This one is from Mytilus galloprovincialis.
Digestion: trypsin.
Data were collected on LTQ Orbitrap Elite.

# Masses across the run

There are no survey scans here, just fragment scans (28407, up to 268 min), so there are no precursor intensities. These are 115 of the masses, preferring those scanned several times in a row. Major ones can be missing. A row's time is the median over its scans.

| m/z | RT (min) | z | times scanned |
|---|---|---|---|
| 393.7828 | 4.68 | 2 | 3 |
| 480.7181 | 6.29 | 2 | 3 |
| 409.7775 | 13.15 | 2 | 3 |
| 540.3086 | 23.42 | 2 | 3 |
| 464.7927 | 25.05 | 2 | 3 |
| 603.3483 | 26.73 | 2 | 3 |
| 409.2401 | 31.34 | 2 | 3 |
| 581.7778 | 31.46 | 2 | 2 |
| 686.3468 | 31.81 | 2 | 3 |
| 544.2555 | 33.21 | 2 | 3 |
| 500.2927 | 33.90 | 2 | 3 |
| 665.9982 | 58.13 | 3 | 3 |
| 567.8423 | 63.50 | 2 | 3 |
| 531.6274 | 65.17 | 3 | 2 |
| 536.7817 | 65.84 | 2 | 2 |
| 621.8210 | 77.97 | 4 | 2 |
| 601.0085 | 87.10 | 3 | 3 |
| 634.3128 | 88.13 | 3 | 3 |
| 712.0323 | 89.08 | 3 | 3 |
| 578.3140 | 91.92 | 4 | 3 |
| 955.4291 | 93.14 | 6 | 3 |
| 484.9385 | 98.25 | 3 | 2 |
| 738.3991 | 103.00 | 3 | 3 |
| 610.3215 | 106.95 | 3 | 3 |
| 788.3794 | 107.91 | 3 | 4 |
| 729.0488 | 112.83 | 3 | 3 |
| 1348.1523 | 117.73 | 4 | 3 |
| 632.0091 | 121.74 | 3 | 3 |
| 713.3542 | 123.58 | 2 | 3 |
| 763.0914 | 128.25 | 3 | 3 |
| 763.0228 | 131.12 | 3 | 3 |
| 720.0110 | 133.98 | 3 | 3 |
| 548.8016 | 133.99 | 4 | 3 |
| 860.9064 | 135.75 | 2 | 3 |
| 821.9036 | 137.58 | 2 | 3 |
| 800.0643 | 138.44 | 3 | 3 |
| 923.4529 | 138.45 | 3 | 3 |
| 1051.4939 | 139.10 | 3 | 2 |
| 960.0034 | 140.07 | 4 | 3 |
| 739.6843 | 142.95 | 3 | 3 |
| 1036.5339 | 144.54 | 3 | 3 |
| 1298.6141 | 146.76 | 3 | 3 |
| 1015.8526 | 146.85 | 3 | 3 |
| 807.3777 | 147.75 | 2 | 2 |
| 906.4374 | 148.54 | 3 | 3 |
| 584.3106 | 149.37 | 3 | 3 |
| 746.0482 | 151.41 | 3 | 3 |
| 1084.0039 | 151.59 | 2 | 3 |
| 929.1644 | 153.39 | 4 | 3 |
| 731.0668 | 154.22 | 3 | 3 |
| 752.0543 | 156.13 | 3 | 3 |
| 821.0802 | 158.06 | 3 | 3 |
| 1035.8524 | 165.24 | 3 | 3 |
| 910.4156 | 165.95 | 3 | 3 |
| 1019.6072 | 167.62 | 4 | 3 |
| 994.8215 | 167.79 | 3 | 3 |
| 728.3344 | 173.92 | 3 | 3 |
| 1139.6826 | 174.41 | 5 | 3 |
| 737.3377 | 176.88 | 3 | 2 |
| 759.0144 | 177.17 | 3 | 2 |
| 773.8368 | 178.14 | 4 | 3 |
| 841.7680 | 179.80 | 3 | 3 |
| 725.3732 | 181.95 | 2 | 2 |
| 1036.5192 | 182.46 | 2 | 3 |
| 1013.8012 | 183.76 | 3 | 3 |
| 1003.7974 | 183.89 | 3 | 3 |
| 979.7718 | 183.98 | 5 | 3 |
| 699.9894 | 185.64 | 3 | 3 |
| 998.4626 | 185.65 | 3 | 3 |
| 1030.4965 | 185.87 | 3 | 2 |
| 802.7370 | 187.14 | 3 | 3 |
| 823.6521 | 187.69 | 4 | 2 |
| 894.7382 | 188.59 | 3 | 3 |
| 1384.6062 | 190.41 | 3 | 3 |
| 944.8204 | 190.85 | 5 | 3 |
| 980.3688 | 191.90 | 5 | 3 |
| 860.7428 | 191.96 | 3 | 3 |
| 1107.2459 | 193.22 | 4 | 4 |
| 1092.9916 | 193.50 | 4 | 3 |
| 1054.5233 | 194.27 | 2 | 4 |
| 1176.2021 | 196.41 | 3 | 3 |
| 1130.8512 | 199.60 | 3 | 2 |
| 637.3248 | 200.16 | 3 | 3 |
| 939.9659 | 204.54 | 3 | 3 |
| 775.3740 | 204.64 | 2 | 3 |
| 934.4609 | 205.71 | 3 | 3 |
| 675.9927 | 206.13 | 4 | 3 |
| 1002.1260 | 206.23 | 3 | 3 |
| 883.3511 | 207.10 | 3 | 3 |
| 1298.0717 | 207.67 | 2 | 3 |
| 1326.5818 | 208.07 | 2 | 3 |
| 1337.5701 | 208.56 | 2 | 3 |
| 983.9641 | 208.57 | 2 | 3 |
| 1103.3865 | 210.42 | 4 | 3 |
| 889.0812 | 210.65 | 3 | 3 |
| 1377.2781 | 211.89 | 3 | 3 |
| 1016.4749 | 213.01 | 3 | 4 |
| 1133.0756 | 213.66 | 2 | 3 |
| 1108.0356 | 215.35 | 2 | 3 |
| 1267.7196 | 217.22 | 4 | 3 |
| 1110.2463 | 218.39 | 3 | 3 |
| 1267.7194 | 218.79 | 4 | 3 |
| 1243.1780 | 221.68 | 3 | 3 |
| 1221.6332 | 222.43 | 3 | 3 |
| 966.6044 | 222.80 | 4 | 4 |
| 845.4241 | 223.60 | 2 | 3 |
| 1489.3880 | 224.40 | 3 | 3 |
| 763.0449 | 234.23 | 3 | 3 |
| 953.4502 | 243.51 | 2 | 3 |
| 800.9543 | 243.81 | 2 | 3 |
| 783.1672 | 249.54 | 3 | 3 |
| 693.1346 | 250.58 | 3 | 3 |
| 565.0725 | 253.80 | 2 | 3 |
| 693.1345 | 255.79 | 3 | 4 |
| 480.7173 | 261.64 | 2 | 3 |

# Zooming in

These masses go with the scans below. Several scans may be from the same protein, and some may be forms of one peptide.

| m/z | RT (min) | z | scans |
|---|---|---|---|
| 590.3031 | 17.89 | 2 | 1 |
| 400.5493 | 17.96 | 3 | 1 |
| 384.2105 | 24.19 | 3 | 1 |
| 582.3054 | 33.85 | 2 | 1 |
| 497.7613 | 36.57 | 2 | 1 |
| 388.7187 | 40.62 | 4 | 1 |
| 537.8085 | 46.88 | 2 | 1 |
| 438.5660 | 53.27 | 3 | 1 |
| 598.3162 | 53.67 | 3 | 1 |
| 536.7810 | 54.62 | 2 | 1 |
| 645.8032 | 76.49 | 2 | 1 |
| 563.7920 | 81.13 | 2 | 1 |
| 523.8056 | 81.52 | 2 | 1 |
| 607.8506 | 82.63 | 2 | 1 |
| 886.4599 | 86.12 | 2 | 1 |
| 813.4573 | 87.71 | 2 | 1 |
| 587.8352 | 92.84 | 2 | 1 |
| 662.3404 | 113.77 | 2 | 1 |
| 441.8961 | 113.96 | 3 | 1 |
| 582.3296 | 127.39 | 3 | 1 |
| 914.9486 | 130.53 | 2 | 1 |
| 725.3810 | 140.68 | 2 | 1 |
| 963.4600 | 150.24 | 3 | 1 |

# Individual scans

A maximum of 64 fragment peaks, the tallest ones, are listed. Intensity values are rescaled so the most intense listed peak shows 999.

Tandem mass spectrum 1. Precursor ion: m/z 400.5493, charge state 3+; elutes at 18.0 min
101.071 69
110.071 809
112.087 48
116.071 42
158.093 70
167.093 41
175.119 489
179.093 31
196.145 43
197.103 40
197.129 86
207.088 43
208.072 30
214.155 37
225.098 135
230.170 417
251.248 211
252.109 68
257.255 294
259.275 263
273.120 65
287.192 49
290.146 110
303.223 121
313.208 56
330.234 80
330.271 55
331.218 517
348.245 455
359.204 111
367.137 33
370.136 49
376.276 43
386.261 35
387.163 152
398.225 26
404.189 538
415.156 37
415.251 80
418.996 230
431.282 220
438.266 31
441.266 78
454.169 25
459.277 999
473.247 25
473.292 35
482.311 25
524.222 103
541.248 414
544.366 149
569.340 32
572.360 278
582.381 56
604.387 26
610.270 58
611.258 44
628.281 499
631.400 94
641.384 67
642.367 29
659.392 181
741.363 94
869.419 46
Candidate: (tmt)-TQLSHNDR
P(correct): 0.99
From: Kinesin-like protein 6 (MGAL_10B076304, A0A8B6FW02)
Annotated peaks:
mz,ion
101.071,immonium Q
110.071,immonium H
112.087,immonium R-NH3
158.093,y1-NH3
175.119,y1
197.103,int. SH-CO
207.088,int. SH-H2O
225.098,int. SH
230.170,whole tag
252.109,int. HN
273.120,y2-NH3
290.146,y2
303.223,a1
331.218,b1
367.137,int. HND
387.163,y3-NH3
404.189,y3
431.282,a2
441.266,b2-H2O
454.169,int. SHND
459.277,b2
524.222,y4-NH3
541.248,y4
544.366,a3
572.360,b3
610.270,y5-H2O
611.258,y5-NH3
628.281,y5
631.400,a4
641.384,b4-H2O
642.367,b4-NH3
659.392,b4
741.363,y6
869.419,y7

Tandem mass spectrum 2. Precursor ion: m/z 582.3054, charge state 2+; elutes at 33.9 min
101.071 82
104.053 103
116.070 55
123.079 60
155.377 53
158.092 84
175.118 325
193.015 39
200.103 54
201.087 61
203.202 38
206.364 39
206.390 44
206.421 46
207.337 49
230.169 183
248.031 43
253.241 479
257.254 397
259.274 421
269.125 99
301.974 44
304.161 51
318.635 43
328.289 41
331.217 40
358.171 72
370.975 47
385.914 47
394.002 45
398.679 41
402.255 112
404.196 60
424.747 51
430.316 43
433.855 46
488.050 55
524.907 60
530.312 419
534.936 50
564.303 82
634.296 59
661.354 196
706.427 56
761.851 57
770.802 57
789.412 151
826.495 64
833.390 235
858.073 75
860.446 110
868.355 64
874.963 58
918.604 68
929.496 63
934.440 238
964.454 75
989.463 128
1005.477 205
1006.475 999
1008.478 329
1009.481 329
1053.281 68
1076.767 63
Candidate: (tmt)-TAQMQAER
P(correct): 0.99
From: Rootletin (MGAL_10B045041, A0A8B6DSH5)
Annotated peaks:
mz,ion
101.071,immonium Q
104.053,immonium M
158.092,y1-NH3
175.118,y1
230.169,whole tag
304.161,y2
331.217,b1
358.171,y3-NH3
402.255,b2
530.312,b3
634.296,y5
661.354,b4
789.412,b5
833.390,y7
860.446,b6

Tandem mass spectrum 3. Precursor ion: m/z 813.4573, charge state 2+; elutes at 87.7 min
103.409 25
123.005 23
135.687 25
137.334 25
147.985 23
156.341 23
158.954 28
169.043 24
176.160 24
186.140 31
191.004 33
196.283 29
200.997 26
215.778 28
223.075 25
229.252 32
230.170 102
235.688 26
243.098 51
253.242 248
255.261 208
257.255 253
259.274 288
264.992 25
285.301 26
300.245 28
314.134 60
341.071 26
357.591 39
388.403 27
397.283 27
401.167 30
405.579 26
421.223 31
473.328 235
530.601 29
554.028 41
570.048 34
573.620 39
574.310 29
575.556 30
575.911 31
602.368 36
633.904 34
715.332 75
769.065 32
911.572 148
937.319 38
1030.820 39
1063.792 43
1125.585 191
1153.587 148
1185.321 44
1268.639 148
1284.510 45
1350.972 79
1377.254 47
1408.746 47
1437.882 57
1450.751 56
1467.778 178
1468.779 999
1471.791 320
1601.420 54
Candidate: (ac)-AEASSARPLVEPK(tmt)
P(correct): 0.90
From: Pyridoxal-dependent decarboxylase domain-containing protein 1 (MGAL_10B068732, A0A8B6GC89)
Annotated peaks:
mz,ion
230.170,whole tag
243.098,b2
314.134,b3
401.167,b4
473.328,y2
602.368,y3
715.332,b7
911.572,y6
1125.585,a11
1153.587,b11

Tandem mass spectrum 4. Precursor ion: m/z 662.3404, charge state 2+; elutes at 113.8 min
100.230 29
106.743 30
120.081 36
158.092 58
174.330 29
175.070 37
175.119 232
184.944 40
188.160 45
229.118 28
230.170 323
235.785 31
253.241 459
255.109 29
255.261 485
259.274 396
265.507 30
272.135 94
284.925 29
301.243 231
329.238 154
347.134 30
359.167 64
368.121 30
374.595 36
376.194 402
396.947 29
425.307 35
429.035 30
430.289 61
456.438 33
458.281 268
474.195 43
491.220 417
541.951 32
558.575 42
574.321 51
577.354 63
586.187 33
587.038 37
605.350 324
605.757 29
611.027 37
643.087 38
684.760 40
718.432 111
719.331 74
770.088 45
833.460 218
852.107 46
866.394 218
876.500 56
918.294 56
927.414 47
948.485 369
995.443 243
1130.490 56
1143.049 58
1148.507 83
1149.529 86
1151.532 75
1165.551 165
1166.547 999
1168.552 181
Candidate: (tmt)-VEFLDDSNR
P(correct): 0.99
From: Small ribosomal subunit protein eS28 (AM593_06463, A0A3L5TR56)
Annotated peaks:
mz,ion
120.081,immonium F
158.092,y1-NH3
175.119,y1
229.118,int. LD
230.170,whole tag
272.135,y2-NH3
301.243,a1
329.238,b1
359.167,y3-NH3
376.194,y3
430.289,a2
458.281,b2
474.195,y4-NH3
491.220,y4
577.354,a3
605.350,b3
718.432,b4
719.331,y6
833.460,b5
866.394,y7
948.485,b6
995.443,y8

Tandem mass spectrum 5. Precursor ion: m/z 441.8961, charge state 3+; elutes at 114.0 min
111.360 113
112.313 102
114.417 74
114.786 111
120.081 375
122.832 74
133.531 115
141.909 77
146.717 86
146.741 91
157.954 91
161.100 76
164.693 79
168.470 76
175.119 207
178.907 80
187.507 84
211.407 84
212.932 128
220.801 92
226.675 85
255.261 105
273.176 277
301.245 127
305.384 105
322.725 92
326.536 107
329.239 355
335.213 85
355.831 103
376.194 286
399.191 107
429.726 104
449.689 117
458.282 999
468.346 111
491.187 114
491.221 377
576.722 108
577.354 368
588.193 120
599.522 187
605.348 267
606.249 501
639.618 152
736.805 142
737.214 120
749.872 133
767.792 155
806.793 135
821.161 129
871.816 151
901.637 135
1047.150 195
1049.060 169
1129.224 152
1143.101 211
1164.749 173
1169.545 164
Same neutral mass as scan 4, in a different charge state and at about the same time. Recurring here: that scan's b1, b2, b3, y1, y3 and y4.
Candidate: (tmt)-VEFLDDSNR
P(correct): 0.99
From: Small ribosomal subunit protein eS28 (AM593_06463, A0A3L5TR56)
Annotated peaks:
mz,ion
120.081,immonium F
175.119,y1
301.245,a1
329.239,b1
376.194,y3
458.282,b2
491.221,y4
577.354,a3
605.348,b3
606.249,y5

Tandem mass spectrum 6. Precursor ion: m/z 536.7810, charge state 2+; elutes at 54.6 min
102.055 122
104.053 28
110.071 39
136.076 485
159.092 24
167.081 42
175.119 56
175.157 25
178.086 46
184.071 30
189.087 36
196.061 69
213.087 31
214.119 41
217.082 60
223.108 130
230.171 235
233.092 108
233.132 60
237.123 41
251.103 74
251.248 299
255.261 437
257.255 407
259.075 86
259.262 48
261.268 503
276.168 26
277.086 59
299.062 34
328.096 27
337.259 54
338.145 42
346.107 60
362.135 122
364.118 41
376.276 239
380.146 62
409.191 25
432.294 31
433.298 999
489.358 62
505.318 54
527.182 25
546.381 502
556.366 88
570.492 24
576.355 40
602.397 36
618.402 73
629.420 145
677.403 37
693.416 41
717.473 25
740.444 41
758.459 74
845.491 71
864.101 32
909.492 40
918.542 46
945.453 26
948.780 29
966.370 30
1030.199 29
Candidate: YSEM(ox)IGK(tmt)
P(correct): 0.99
From: Histone H1/5 (MGAL_10B020906, A0A8B6HL96)
Annotated peaks:
mz,ion
102.055,immonium E
104.053,immonium M
136.076,immonium Y
189.087,int. SE-CO
217.082,int. SE
223.108,a2
230.171,whole tag
233.092,b2-H2O
251.103,b2
259.075,int. EM(ox)-H2O
277.086,int. EM(ox)
346.107,int. SEM(ox)-H2O
362.135,b3-H2O
364.118,int. SEM(ox)
376.276,y1
380.146,b3
433.298,y2
527.182,b4
546.381,y3
629.420,y4-CH4SO
693.416,y4
758.459,y5-CH4SO
845.491,y6-CH4SO
909.492,y6

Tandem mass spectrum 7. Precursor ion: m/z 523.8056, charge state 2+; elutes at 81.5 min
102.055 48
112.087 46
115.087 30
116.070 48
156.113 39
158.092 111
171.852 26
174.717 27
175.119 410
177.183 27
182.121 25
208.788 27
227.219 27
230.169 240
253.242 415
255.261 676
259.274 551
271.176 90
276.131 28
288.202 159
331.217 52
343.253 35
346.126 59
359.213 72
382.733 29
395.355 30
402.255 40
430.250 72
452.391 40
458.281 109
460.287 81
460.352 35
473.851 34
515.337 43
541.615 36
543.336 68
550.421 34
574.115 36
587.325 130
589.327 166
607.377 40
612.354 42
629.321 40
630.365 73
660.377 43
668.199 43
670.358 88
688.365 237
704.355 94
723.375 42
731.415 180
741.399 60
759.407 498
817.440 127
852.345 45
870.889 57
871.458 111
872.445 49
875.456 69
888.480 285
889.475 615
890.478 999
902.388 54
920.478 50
Candidate: (tmt)-IDETALR
P(correct): 0.85
Alternatives: something else, 0.15
From: Centriolar satellite-associated tubulin polyglutamylase complex regulator 1 (MGAL_10B067417, A0A8B6D1K1)
Annotated peaks:
mz,ion
102.055,immonium E
112.087,immonium R-NH3
158.092,y1-NH3
175.119,y1
230.169,whole tag
271.176,y2-NH3
288.202,y2
343.253,b1
346.126,int. DET
458.281,b2
460.287,y4
587.325,b3
589.327,y5
660.377,a4
670.358,b4-H2O
688.365,b4
704.355,y6
731.415,a5
741.399,b5-H2O
759.407,b5

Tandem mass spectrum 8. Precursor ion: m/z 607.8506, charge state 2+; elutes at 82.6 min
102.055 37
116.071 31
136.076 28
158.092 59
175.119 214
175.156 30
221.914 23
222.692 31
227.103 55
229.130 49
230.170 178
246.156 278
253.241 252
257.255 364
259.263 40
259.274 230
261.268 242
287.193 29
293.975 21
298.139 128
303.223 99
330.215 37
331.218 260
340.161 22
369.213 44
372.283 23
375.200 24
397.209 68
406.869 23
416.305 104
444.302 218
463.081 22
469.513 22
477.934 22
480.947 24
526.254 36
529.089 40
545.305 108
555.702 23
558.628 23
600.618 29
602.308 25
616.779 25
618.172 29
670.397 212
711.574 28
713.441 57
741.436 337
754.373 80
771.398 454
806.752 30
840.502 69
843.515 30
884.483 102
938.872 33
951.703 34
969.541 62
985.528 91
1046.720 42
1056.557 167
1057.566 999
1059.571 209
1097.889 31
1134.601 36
Candidate: (tmt)-TIPEAVEAR
P(correct): 0.99
From: Collagen, type VI, alpha (MGAL_10B022863, A0A8B6H779)
Annotated peaks:
mz,ion
102.055,immonium E
158.092,y1-NH3
175.119,y1
227.103,int. PE
229.130,y2-NH3
230.170,whole tag
246.156,y2
298.139,int. PEA
303.223,a1
331.218,b1
375.200,y3
397.209,int. PEAV
416.305,a2
444.302,b2
526.254,int. PEAVE
545.305,y5
670.397,b4
713.441,a5
741.436,b5
754.373,y7-NH3
771.398,y7
840.502,b6
884.483,y8
969.541,b7

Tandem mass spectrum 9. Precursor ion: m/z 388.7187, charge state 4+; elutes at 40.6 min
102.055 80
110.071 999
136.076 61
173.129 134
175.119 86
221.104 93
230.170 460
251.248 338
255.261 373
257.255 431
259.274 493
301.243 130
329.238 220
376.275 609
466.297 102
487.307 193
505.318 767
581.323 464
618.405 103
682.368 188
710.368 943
Candidate: (tmt)-VHDEHSIEK(tmt)
P(correct): 0.98
From: threonine--tRNA ligase (MGAL_10B042601, A0A8B6C556)
Annotated peaks:
mz,ion
102.055,immonium E
110.071,immonium H
230.170,whole tag
301.243,a1
329.238,b1
376.275,y1
466.297,b2
487.307,y2-H2O
505.318,y2
581.323,b3
618.405,y3
682.368,a4
710.368,b4

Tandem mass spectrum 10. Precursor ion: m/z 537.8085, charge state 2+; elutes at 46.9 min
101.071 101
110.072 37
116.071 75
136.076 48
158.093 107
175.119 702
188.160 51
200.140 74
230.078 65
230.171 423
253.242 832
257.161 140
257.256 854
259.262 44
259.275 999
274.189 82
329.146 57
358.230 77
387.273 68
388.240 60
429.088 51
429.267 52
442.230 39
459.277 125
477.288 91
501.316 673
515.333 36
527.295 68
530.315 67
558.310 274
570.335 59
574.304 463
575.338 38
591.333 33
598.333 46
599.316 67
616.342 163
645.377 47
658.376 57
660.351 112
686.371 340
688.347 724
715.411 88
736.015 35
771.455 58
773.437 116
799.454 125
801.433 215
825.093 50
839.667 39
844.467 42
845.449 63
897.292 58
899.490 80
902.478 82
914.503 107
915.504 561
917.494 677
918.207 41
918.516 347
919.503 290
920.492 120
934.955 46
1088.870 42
Candidate: (tmt)-GTAN(deam)NIVR
P(correct): 0.99
From: Uncharacterized protein (MGAL_10B032120, A0A8B6CYA5)
Annotated peaks:
mz,ion
158.093,y1-NH3
175.119,y1
230.171,whole tag
257.161,y2-NH3
274.189,y2
387.273,y3
388.240,b2
442.230,int. N(deam)NIV
459.277,b3
501.316,y4
574.304,b4
599.316,y5-NH3
616.342,y5
660.351,a5
688.347,b5
773.437,a6
801.433,b6

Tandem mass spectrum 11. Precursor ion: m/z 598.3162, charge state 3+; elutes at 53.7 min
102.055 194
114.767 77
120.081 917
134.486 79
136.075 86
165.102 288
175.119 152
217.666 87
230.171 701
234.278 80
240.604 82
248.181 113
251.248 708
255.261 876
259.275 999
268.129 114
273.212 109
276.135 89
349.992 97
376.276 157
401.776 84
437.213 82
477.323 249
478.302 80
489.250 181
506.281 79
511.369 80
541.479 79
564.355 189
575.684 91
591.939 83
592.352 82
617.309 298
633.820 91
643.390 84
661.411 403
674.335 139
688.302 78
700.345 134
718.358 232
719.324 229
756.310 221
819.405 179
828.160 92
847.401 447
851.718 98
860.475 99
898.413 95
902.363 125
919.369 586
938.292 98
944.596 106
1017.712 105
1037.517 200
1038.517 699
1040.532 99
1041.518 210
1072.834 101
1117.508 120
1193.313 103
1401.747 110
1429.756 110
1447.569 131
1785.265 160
Candidate: (tmt)-GDSQTEPTSPSTK(tmt)
P(correct): 0.99
From: Pyridoxal-dependent decarboxylase domain-containing protein 1 (MGAL_10B068732, A0A8B6GC89)
Annotated peaks:
mz,ion
102.055,immonium E
230.171,whole tag
376.276,y1
477.323,y2
489.250,b3
564.355,y3
617.309,b4
661.411,y4
700.345,b5-H2O
718.358,b5
819.405,a6
847.401,b6

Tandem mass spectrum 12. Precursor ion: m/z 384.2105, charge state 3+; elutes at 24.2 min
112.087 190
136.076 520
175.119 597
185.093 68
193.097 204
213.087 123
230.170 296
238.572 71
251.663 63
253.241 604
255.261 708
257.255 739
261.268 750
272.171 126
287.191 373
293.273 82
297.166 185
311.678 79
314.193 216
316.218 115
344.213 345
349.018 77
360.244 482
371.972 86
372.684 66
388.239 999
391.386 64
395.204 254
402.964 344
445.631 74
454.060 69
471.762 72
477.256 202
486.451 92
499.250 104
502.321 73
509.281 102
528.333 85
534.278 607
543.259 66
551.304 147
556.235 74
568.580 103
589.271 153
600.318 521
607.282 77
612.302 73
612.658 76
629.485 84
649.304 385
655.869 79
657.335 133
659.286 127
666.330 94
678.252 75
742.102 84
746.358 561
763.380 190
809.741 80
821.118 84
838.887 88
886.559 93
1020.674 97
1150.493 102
Candidate: (tmt)-GTPDGYRR
P(correct): 0.95
From: Catalase (MGAL_10B010952, A0A8B6BJ32)
Annotated peaks:
mz,ion
112.087,immonium R-NH3
136.076,immonium Y
175.119,y1
185.093,int. PD-CO
213.087,int. PD
230.170,whole tag
287.191,b1
314.193,y2-NH3
360.244,a2
388.239,b2
477.256,y3-NH3
534.278,y4-NH3
551.304,y4
589.271,int. PDGYR
600.318,b4
649.304,y5-NH3
657.335,b5
666.330,y5
746.358,y6-NH3
763.380,y6

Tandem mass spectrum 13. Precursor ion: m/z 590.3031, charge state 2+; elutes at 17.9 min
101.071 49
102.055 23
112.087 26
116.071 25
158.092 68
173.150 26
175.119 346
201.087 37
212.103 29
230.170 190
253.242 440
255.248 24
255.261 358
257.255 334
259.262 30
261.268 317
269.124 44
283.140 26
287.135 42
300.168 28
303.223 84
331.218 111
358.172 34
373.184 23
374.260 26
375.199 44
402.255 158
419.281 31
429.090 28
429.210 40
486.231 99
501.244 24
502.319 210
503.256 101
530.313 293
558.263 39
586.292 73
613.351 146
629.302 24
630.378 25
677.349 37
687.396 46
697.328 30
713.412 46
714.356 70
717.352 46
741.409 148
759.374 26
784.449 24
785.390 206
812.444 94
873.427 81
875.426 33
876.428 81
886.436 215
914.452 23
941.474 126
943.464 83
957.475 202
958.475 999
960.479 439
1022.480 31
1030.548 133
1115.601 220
Compared with scan 2, this peptide measures about 16.00 Da heavier. Shared peaks include scan 2's b1, b2, b3 and y1. Moved by the same mass: that scan's b4 to 677.349.
Candidate: (tmt)-TAQM(ox)QAER
P(correct): 0.99
From: Rootletin (MGAL_10B045041, A0A8B6DSH5)
Annotated peaks:
mz,ion
101.071,immonium Q
102.055,immonium E
112.087,immonium R-NH3
158.092,y1-NH3
175.119,y1
230.170,whole tag
287.135,y2-NH3
303.223,a1
331.218,b1
358.172,y3-NH3
374.260,a2
375.199,y3
402.255,b2
486.231,y4-NH3
502.319,a3
503.256,y4
530.313,b3
586.292,y5-CH4SO
613.351,b4-CH4SO
677.349,b4
714.356,y6-CH4SO
741.409,b5-CH4SO
785.390,y7-CH4SO
812.444,b6-CH4SO

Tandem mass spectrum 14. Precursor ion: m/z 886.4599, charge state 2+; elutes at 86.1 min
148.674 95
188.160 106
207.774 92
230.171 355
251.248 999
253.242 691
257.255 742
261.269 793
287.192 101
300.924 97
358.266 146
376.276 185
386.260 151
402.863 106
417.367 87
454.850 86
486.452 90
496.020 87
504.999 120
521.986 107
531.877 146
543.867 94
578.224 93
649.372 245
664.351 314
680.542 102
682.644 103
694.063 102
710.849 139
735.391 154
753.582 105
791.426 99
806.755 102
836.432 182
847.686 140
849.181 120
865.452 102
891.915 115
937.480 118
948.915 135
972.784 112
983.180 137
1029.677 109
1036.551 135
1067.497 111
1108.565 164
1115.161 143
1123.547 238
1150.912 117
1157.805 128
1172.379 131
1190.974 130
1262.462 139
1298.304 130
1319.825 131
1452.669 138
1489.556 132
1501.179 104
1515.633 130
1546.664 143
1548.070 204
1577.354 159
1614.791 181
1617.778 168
Candidate: (tmt)-GVYDATTADSADK(tmt)
P(correct): 0.99
From: Kinesin-like protein 6 (MGAL_10B076304, A0A8B6FW02)
Annotated peaks:
mz,ion
230.171,whole tag
287.192,b1
358.266,a2
376.276,y1
386.260,b2
649.372,y4
664.351,b4
735.391,b5
836.432,b6
937.480,b7
1108.565,y9
1123.547,b9

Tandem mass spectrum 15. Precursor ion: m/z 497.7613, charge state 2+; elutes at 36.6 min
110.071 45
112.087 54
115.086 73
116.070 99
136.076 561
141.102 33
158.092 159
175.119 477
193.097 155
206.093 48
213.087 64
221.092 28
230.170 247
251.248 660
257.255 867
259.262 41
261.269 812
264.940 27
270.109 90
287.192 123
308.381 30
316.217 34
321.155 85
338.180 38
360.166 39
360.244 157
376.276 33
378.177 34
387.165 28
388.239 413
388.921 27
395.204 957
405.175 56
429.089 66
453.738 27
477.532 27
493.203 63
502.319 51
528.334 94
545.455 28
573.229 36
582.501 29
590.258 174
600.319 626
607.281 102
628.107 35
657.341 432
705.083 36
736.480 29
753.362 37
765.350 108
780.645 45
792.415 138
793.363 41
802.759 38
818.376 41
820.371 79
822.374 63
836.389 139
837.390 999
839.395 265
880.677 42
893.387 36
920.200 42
Relative to scan 12, the neutral mass is about 156.10 Da lighter. The peaks in common include scan 12's b1, b2, b4, b5 and y1. Moved by the same mass: that scan's y4 to 395.204 (y3 here), y6 to 607.281 (y5 here).
Candidate: (tmt)-GTPDGYR
P(correct): 0.95
From: Catalase (MGAL_10B010952, A0A8B6BJ32)
Annotated peaks:
mz,ion
112.087,immonium R-NH3
136.076,immonium Y
158.092,y1-NH3
175.119,y1
193.097,int. GY-CO
213.087,int. PD
221.092,int. GY
230.170,whole tag
270.109,int. PDG
287.192,b1
321.155,y2-NH3
338.180,y2
360.244,a2
378.177,y3-NH3
388.239,b2
395.204,y3
493.203,y4-NH3
590.258,y5-NH3
600.319,b4
607.281,y5
657.341,b5

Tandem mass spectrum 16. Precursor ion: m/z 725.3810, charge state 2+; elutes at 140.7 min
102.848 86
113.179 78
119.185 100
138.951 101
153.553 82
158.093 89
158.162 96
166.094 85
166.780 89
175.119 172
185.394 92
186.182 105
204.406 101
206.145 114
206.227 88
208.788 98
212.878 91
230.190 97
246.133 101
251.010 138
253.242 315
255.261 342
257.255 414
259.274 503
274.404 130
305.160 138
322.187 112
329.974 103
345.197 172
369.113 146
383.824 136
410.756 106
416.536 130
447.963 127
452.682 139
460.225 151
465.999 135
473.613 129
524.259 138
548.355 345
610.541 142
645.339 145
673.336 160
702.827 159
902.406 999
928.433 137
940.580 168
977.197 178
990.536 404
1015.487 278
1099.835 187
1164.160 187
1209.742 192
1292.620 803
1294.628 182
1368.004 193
Candidate: (tmt)-DDGGVNDLIFR
P(correct): 0.95
From: Methyltransferase FkbM domain-containing protein (MGAL_10B003049, A0A8B6GH22)
Annotated peaks:
mz,ion
158.093,y1-NH3
175.119,y1
305.160,y2-NH3
322.187,y2
345.197,b1
460.225,b2
548.355,y4
645.339,a5
673.336,b5
902.406,b7
990.536,y9
1015.487,b8

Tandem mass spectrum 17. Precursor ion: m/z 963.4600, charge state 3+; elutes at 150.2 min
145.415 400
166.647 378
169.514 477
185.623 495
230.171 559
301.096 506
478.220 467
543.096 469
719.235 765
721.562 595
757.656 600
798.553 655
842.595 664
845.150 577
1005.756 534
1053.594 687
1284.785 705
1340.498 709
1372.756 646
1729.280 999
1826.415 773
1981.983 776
Candidate: none found

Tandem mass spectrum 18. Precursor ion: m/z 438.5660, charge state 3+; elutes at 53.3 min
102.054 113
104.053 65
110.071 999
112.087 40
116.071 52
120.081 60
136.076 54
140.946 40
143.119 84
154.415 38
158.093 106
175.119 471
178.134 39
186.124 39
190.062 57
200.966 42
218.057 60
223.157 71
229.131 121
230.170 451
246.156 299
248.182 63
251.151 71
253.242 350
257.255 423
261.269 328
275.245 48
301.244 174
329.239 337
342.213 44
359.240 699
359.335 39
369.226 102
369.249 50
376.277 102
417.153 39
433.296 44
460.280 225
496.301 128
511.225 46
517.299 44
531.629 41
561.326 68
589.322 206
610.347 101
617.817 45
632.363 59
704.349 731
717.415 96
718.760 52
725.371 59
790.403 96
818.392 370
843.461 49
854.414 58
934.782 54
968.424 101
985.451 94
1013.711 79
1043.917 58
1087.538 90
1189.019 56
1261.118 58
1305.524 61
Candidate: (tmt)-VMEDNHLAR
P(correct): 0.99
From: TIR domain-containing protein (MGAL_10B015396, A0A8B6CSD7)
Annotated peaks:
mz,ion
102.054,immonium E
104.053,immonium M
110.071,immonium H
112.087,immonium R-NH3
158.093,y1-NH3
175.119,y1
223.157,int. HL-CO
229.131,y2-NH3
230.170,whole tag
246.156,y2
251.151,int. HL
301.244,a1
329.239,b1
342.213,y3-NH3
359.240,y3
460.280,b2
496.301,y4
561.326,a3
589.322,b3
610.347,y5
704.349,b4
725.371,y6
790.403,a5
818.392,b5
854.414,y7
968.424,y8-NH3
985.451,y8

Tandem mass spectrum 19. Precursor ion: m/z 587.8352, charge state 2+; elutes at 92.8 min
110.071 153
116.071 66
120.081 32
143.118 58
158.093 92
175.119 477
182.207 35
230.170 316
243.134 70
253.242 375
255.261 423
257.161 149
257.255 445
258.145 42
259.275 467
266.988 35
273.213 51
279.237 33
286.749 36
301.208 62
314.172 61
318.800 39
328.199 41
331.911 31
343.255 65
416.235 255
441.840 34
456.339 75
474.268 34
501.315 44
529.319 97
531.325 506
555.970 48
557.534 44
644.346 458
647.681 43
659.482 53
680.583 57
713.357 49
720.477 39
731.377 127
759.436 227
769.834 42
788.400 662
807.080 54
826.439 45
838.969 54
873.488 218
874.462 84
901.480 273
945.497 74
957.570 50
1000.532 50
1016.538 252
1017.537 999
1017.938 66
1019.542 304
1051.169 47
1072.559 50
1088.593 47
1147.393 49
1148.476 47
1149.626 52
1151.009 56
Candidate: (tmt)-ADIDSGLVR
P(correct): 0.99
From: Collagen, type VI, alpha (MGAL_10B022863, A0A8B6H779)
Annotated peaks:
mz,ion
158.093,y1-NH3
175.119,y1
230.170,whole tag
257.161,y2-NH3
258.145,int. SGL
273.213,a1
301.208,b1
416.235,b2
529.319,b3
531.325,y5
644.346,b4
731.377,b5
759.436,y7
788.400,b6
873.488,a7
874.462,y8
901.480,b7

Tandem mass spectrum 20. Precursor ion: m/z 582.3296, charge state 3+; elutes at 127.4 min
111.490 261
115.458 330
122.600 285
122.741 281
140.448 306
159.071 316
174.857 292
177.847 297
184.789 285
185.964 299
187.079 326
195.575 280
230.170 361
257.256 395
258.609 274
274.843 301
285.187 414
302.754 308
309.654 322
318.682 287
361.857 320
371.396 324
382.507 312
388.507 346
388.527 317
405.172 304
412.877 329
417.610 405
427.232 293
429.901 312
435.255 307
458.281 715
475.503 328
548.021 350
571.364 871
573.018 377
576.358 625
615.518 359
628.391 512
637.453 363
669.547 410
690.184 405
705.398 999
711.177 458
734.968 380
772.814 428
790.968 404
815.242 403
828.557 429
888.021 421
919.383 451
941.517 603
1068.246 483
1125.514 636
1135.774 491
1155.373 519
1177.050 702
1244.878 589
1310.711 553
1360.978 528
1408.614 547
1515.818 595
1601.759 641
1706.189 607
Candidate: (tmt)-DLIGPTDVEEAK(tmt)
P(correct): 0.99
From: Thioredoxin domain-containing protein 3 (MGAL_10B055723, A0A8B6CK30)
Annotated peaks:
mz,ion
230.170,whole tag
458.281,b2
571.364,b3
576.358,y3
628.391,b4
705.398,y4
941.517,b7

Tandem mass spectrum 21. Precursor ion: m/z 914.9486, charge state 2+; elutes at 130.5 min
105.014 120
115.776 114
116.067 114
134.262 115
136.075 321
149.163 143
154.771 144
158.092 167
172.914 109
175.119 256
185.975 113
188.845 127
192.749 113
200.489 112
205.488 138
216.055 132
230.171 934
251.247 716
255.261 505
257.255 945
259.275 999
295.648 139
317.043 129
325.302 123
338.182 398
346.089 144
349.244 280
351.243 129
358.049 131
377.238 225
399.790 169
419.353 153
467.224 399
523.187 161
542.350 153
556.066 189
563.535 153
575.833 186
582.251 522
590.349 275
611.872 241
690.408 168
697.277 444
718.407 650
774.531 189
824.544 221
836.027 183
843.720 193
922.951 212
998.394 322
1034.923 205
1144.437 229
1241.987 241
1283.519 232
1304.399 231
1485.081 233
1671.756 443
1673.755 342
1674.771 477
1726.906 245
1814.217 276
Candidate: (tmt)-FVNQISVDDDEYR
P(correct): 0.99
From: Collagen, type VI, alpha (MGAL_10B022863, A0A8B6H779)
Annotated peaks:
mz,ion
136.075,immonium Y
158.092,y1-NH3
175.119,y1
230.171,whole tag
338.182,y2
346.089,int. DDD
349.244,a1
377.238,b1
467.224,y3
582.251,y4
590.349,b3
690.408,a4
697.277,y5
718.407,b4

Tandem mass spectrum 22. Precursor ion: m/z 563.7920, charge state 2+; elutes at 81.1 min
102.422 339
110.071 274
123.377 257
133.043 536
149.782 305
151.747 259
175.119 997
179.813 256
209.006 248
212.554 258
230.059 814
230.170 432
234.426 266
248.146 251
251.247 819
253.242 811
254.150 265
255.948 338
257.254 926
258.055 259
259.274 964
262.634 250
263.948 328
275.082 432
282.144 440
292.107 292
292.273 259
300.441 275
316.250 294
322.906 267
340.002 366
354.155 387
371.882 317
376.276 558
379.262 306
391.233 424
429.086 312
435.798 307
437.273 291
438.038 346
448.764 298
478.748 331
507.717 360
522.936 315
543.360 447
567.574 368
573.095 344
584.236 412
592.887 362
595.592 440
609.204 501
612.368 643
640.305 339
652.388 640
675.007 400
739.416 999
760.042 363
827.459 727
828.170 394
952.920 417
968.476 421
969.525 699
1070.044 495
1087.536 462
Candidate: no confident match

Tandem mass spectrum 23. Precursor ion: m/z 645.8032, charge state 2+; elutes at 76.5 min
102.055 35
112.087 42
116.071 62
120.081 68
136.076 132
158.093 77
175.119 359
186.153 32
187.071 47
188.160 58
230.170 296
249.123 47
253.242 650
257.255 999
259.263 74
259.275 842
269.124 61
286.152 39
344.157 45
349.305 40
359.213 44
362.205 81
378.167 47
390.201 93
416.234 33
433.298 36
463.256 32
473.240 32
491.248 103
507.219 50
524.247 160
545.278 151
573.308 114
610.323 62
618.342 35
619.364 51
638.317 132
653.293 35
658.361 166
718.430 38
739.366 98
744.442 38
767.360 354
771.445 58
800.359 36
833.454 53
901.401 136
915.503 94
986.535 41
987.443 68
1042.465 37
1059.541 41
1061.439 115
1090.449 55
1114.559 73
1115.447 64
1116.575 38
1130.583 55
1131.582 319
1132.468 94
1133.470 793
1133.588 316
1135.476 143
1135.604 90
Candidate: (tmt)-C(cam)TFEYGER
P(correct): 0.99
From: Uncharacterized protein (MGAL_10B032120, A0A8B6CYA5)
Annotated peaks:
mz,ion
102.055,immonium E
112.087,immonium R-NH3
120.081,immonium F
136.076,immonium Y
158.093,y1-NH3
175.119,y1
230.170,whole tag
286.152,y2-H2O
344.157,y3-NH3
362.205,a1
378.167,int. TFE
390.201,b1
463.256,a2
473.240,b2-H2O
491.248,b2
507.219,y4-NH3
524.247,y4
610.323,a3
638.317,b3
653.293,y5
739.366,a4
767.360,b4
800.359,y6
901.401,y7
987.443,b6

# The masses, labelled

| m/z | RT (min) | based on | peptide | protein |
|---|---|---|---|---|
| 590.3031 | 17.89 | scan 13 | (tmt)-TAQM(ox)QAER | Rootletin (A0A8B6DSH5) |
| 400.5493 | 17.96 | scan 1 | (tmt)-TQLSHNDR | Kinesin-like protein 6 (A0A8B6FW02) |
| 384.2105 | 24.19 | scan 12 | (tmt)-GTPDGYRR | Catalase (A0A8B6BJ32) |
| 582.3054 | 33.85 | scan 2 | (tmt)-TAQMQAER | Rootletin (A0A8B6DSH5) |
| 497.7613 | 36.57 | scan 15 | (tmt)-GTPDGYR | Catalase (A0A8B6BJ32) |
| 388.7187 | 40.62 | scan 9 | (tmt)-VHDEHSIEK(tmt) | threonine--tRNA ligase (A0A8B6C556) |
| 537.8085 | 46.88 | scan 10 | (tmt)-GTAN(deam)NIVR | Uncharacterized protein (A0A8B6CYA5) |
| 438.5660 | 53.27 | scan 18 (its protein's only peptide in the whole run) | (tmt)-VMEDNHLAR | TIR domain-containing protein (A0A8B6CSD7) (rests on one peptide) |
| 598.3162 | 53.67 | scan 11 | (tmt)-GDSQTEPTSPSTK(tmt) | Pyridoxal-dependent decarboxylase domain-containing protein 1 (A0A8B6GC89) |
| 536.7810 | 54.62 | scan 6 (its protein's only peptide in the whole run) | YSEM(ox)IGK(tmt) | Histone H1/5 (A0A8B6HL96) (rests on one peptide) |
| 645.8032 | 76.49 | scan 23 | (tmt)-C(cam)TFEYGER | Uncharacterized protein (A0A8B6CYA5) |
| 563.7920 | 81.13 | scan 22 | unknown | - |
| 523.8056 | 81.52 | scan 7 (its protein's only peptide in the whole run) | (tmt)-IDETALR | Centriolar satellite-associated tubulin polyglutamylase complex regulator 1 (A0A8B6D1K1) (rests on one peptide) |
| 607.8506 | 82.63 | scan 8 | (tmt)-TIPEAVEAR | Collagen, type VI, alpha (A0A8B6H779) |
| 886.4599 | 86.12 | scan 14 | (tmt)-GVYDATTADSADK(tmt) | Kinesin-like protein 6 (A0A8B6FW02) |
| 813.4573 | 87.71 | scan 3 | (ac)-AEASSARPLVEPK(tmt) | Pyridoxal-dependent decarboxylase domain-containing protein 1 (A0A8B6GC89) |
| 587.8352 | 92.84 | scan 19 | (tmt)-ADIDSGLVR | Collagen, type VI, alpha (A0A8B6H779) |
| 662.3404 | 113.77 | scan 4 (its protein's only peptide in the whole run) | (tmt)-VEFLDDSNR | Small ribosomal subunit protein eS28 (A0A3L5TR56) (rests on one peptide) |
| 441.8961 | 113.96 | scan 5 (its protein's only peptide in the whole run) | (tmt)-VEFLDDSNR | Small ribosomal subunit protein eS28 (A0A3L5TR56) (rests on one peptide) |
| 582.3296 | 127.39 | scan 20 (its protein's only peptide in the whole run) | (tmt)-DLIGPTDVEEAK(tmt) | Thioredoxin domain-containing protein 3 (A0A8B6CK30) (rests on one peptide) |
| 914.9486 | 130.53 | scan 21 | (tmt)-FVNQISVDDDEYR | Collagen, type VI, alpha (A0A8B6H779) |
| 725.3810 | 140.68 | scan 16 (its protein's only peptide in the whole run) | (tmt)-DDGGVNDLIFR | Methyltransferase FkbM domain-containing protein (A0A8B6GH22) (rests on one peptide) |
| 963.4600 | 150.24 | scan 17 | unknown | - |

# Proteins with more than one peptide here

- Scans 1 and 14: 2 peptides of Kinesin-like protein 6 (MGAL_10B076304, A0A8B6FW02). These scans cover residues 515-522 and 912-924 of its 1037 residues.
- Scans 3 and 11: 2 peptides of Pyridoxal-dependent decarboxylase domain-containing protein 1 (MGAL_10B068732, A0A8B6GC89). These scans cover residues 2-14 and 813-825 of its 883 residues.
- Scans 8, 19 and 21: 3 peptides of Collagen, type VI, alpha (MGAL_10B022863, A0A8B6H779). These scans cover residues 267-275, 4021-4033 and 4326-4334 of its 6443 residues.
- Scans 10 and 23: 2 peptides of Uncharacterized protein (MGAL_10B032120, A0A8B6CYA5). These scans cover residues 76-83 and 210-217 of its 856 residues.
- Scans 12 and 15: 2 peptides of Catalase (MGAL_10B010952, A0A8B6BJ32). These scans cover residues 200-207 of its 511 residues.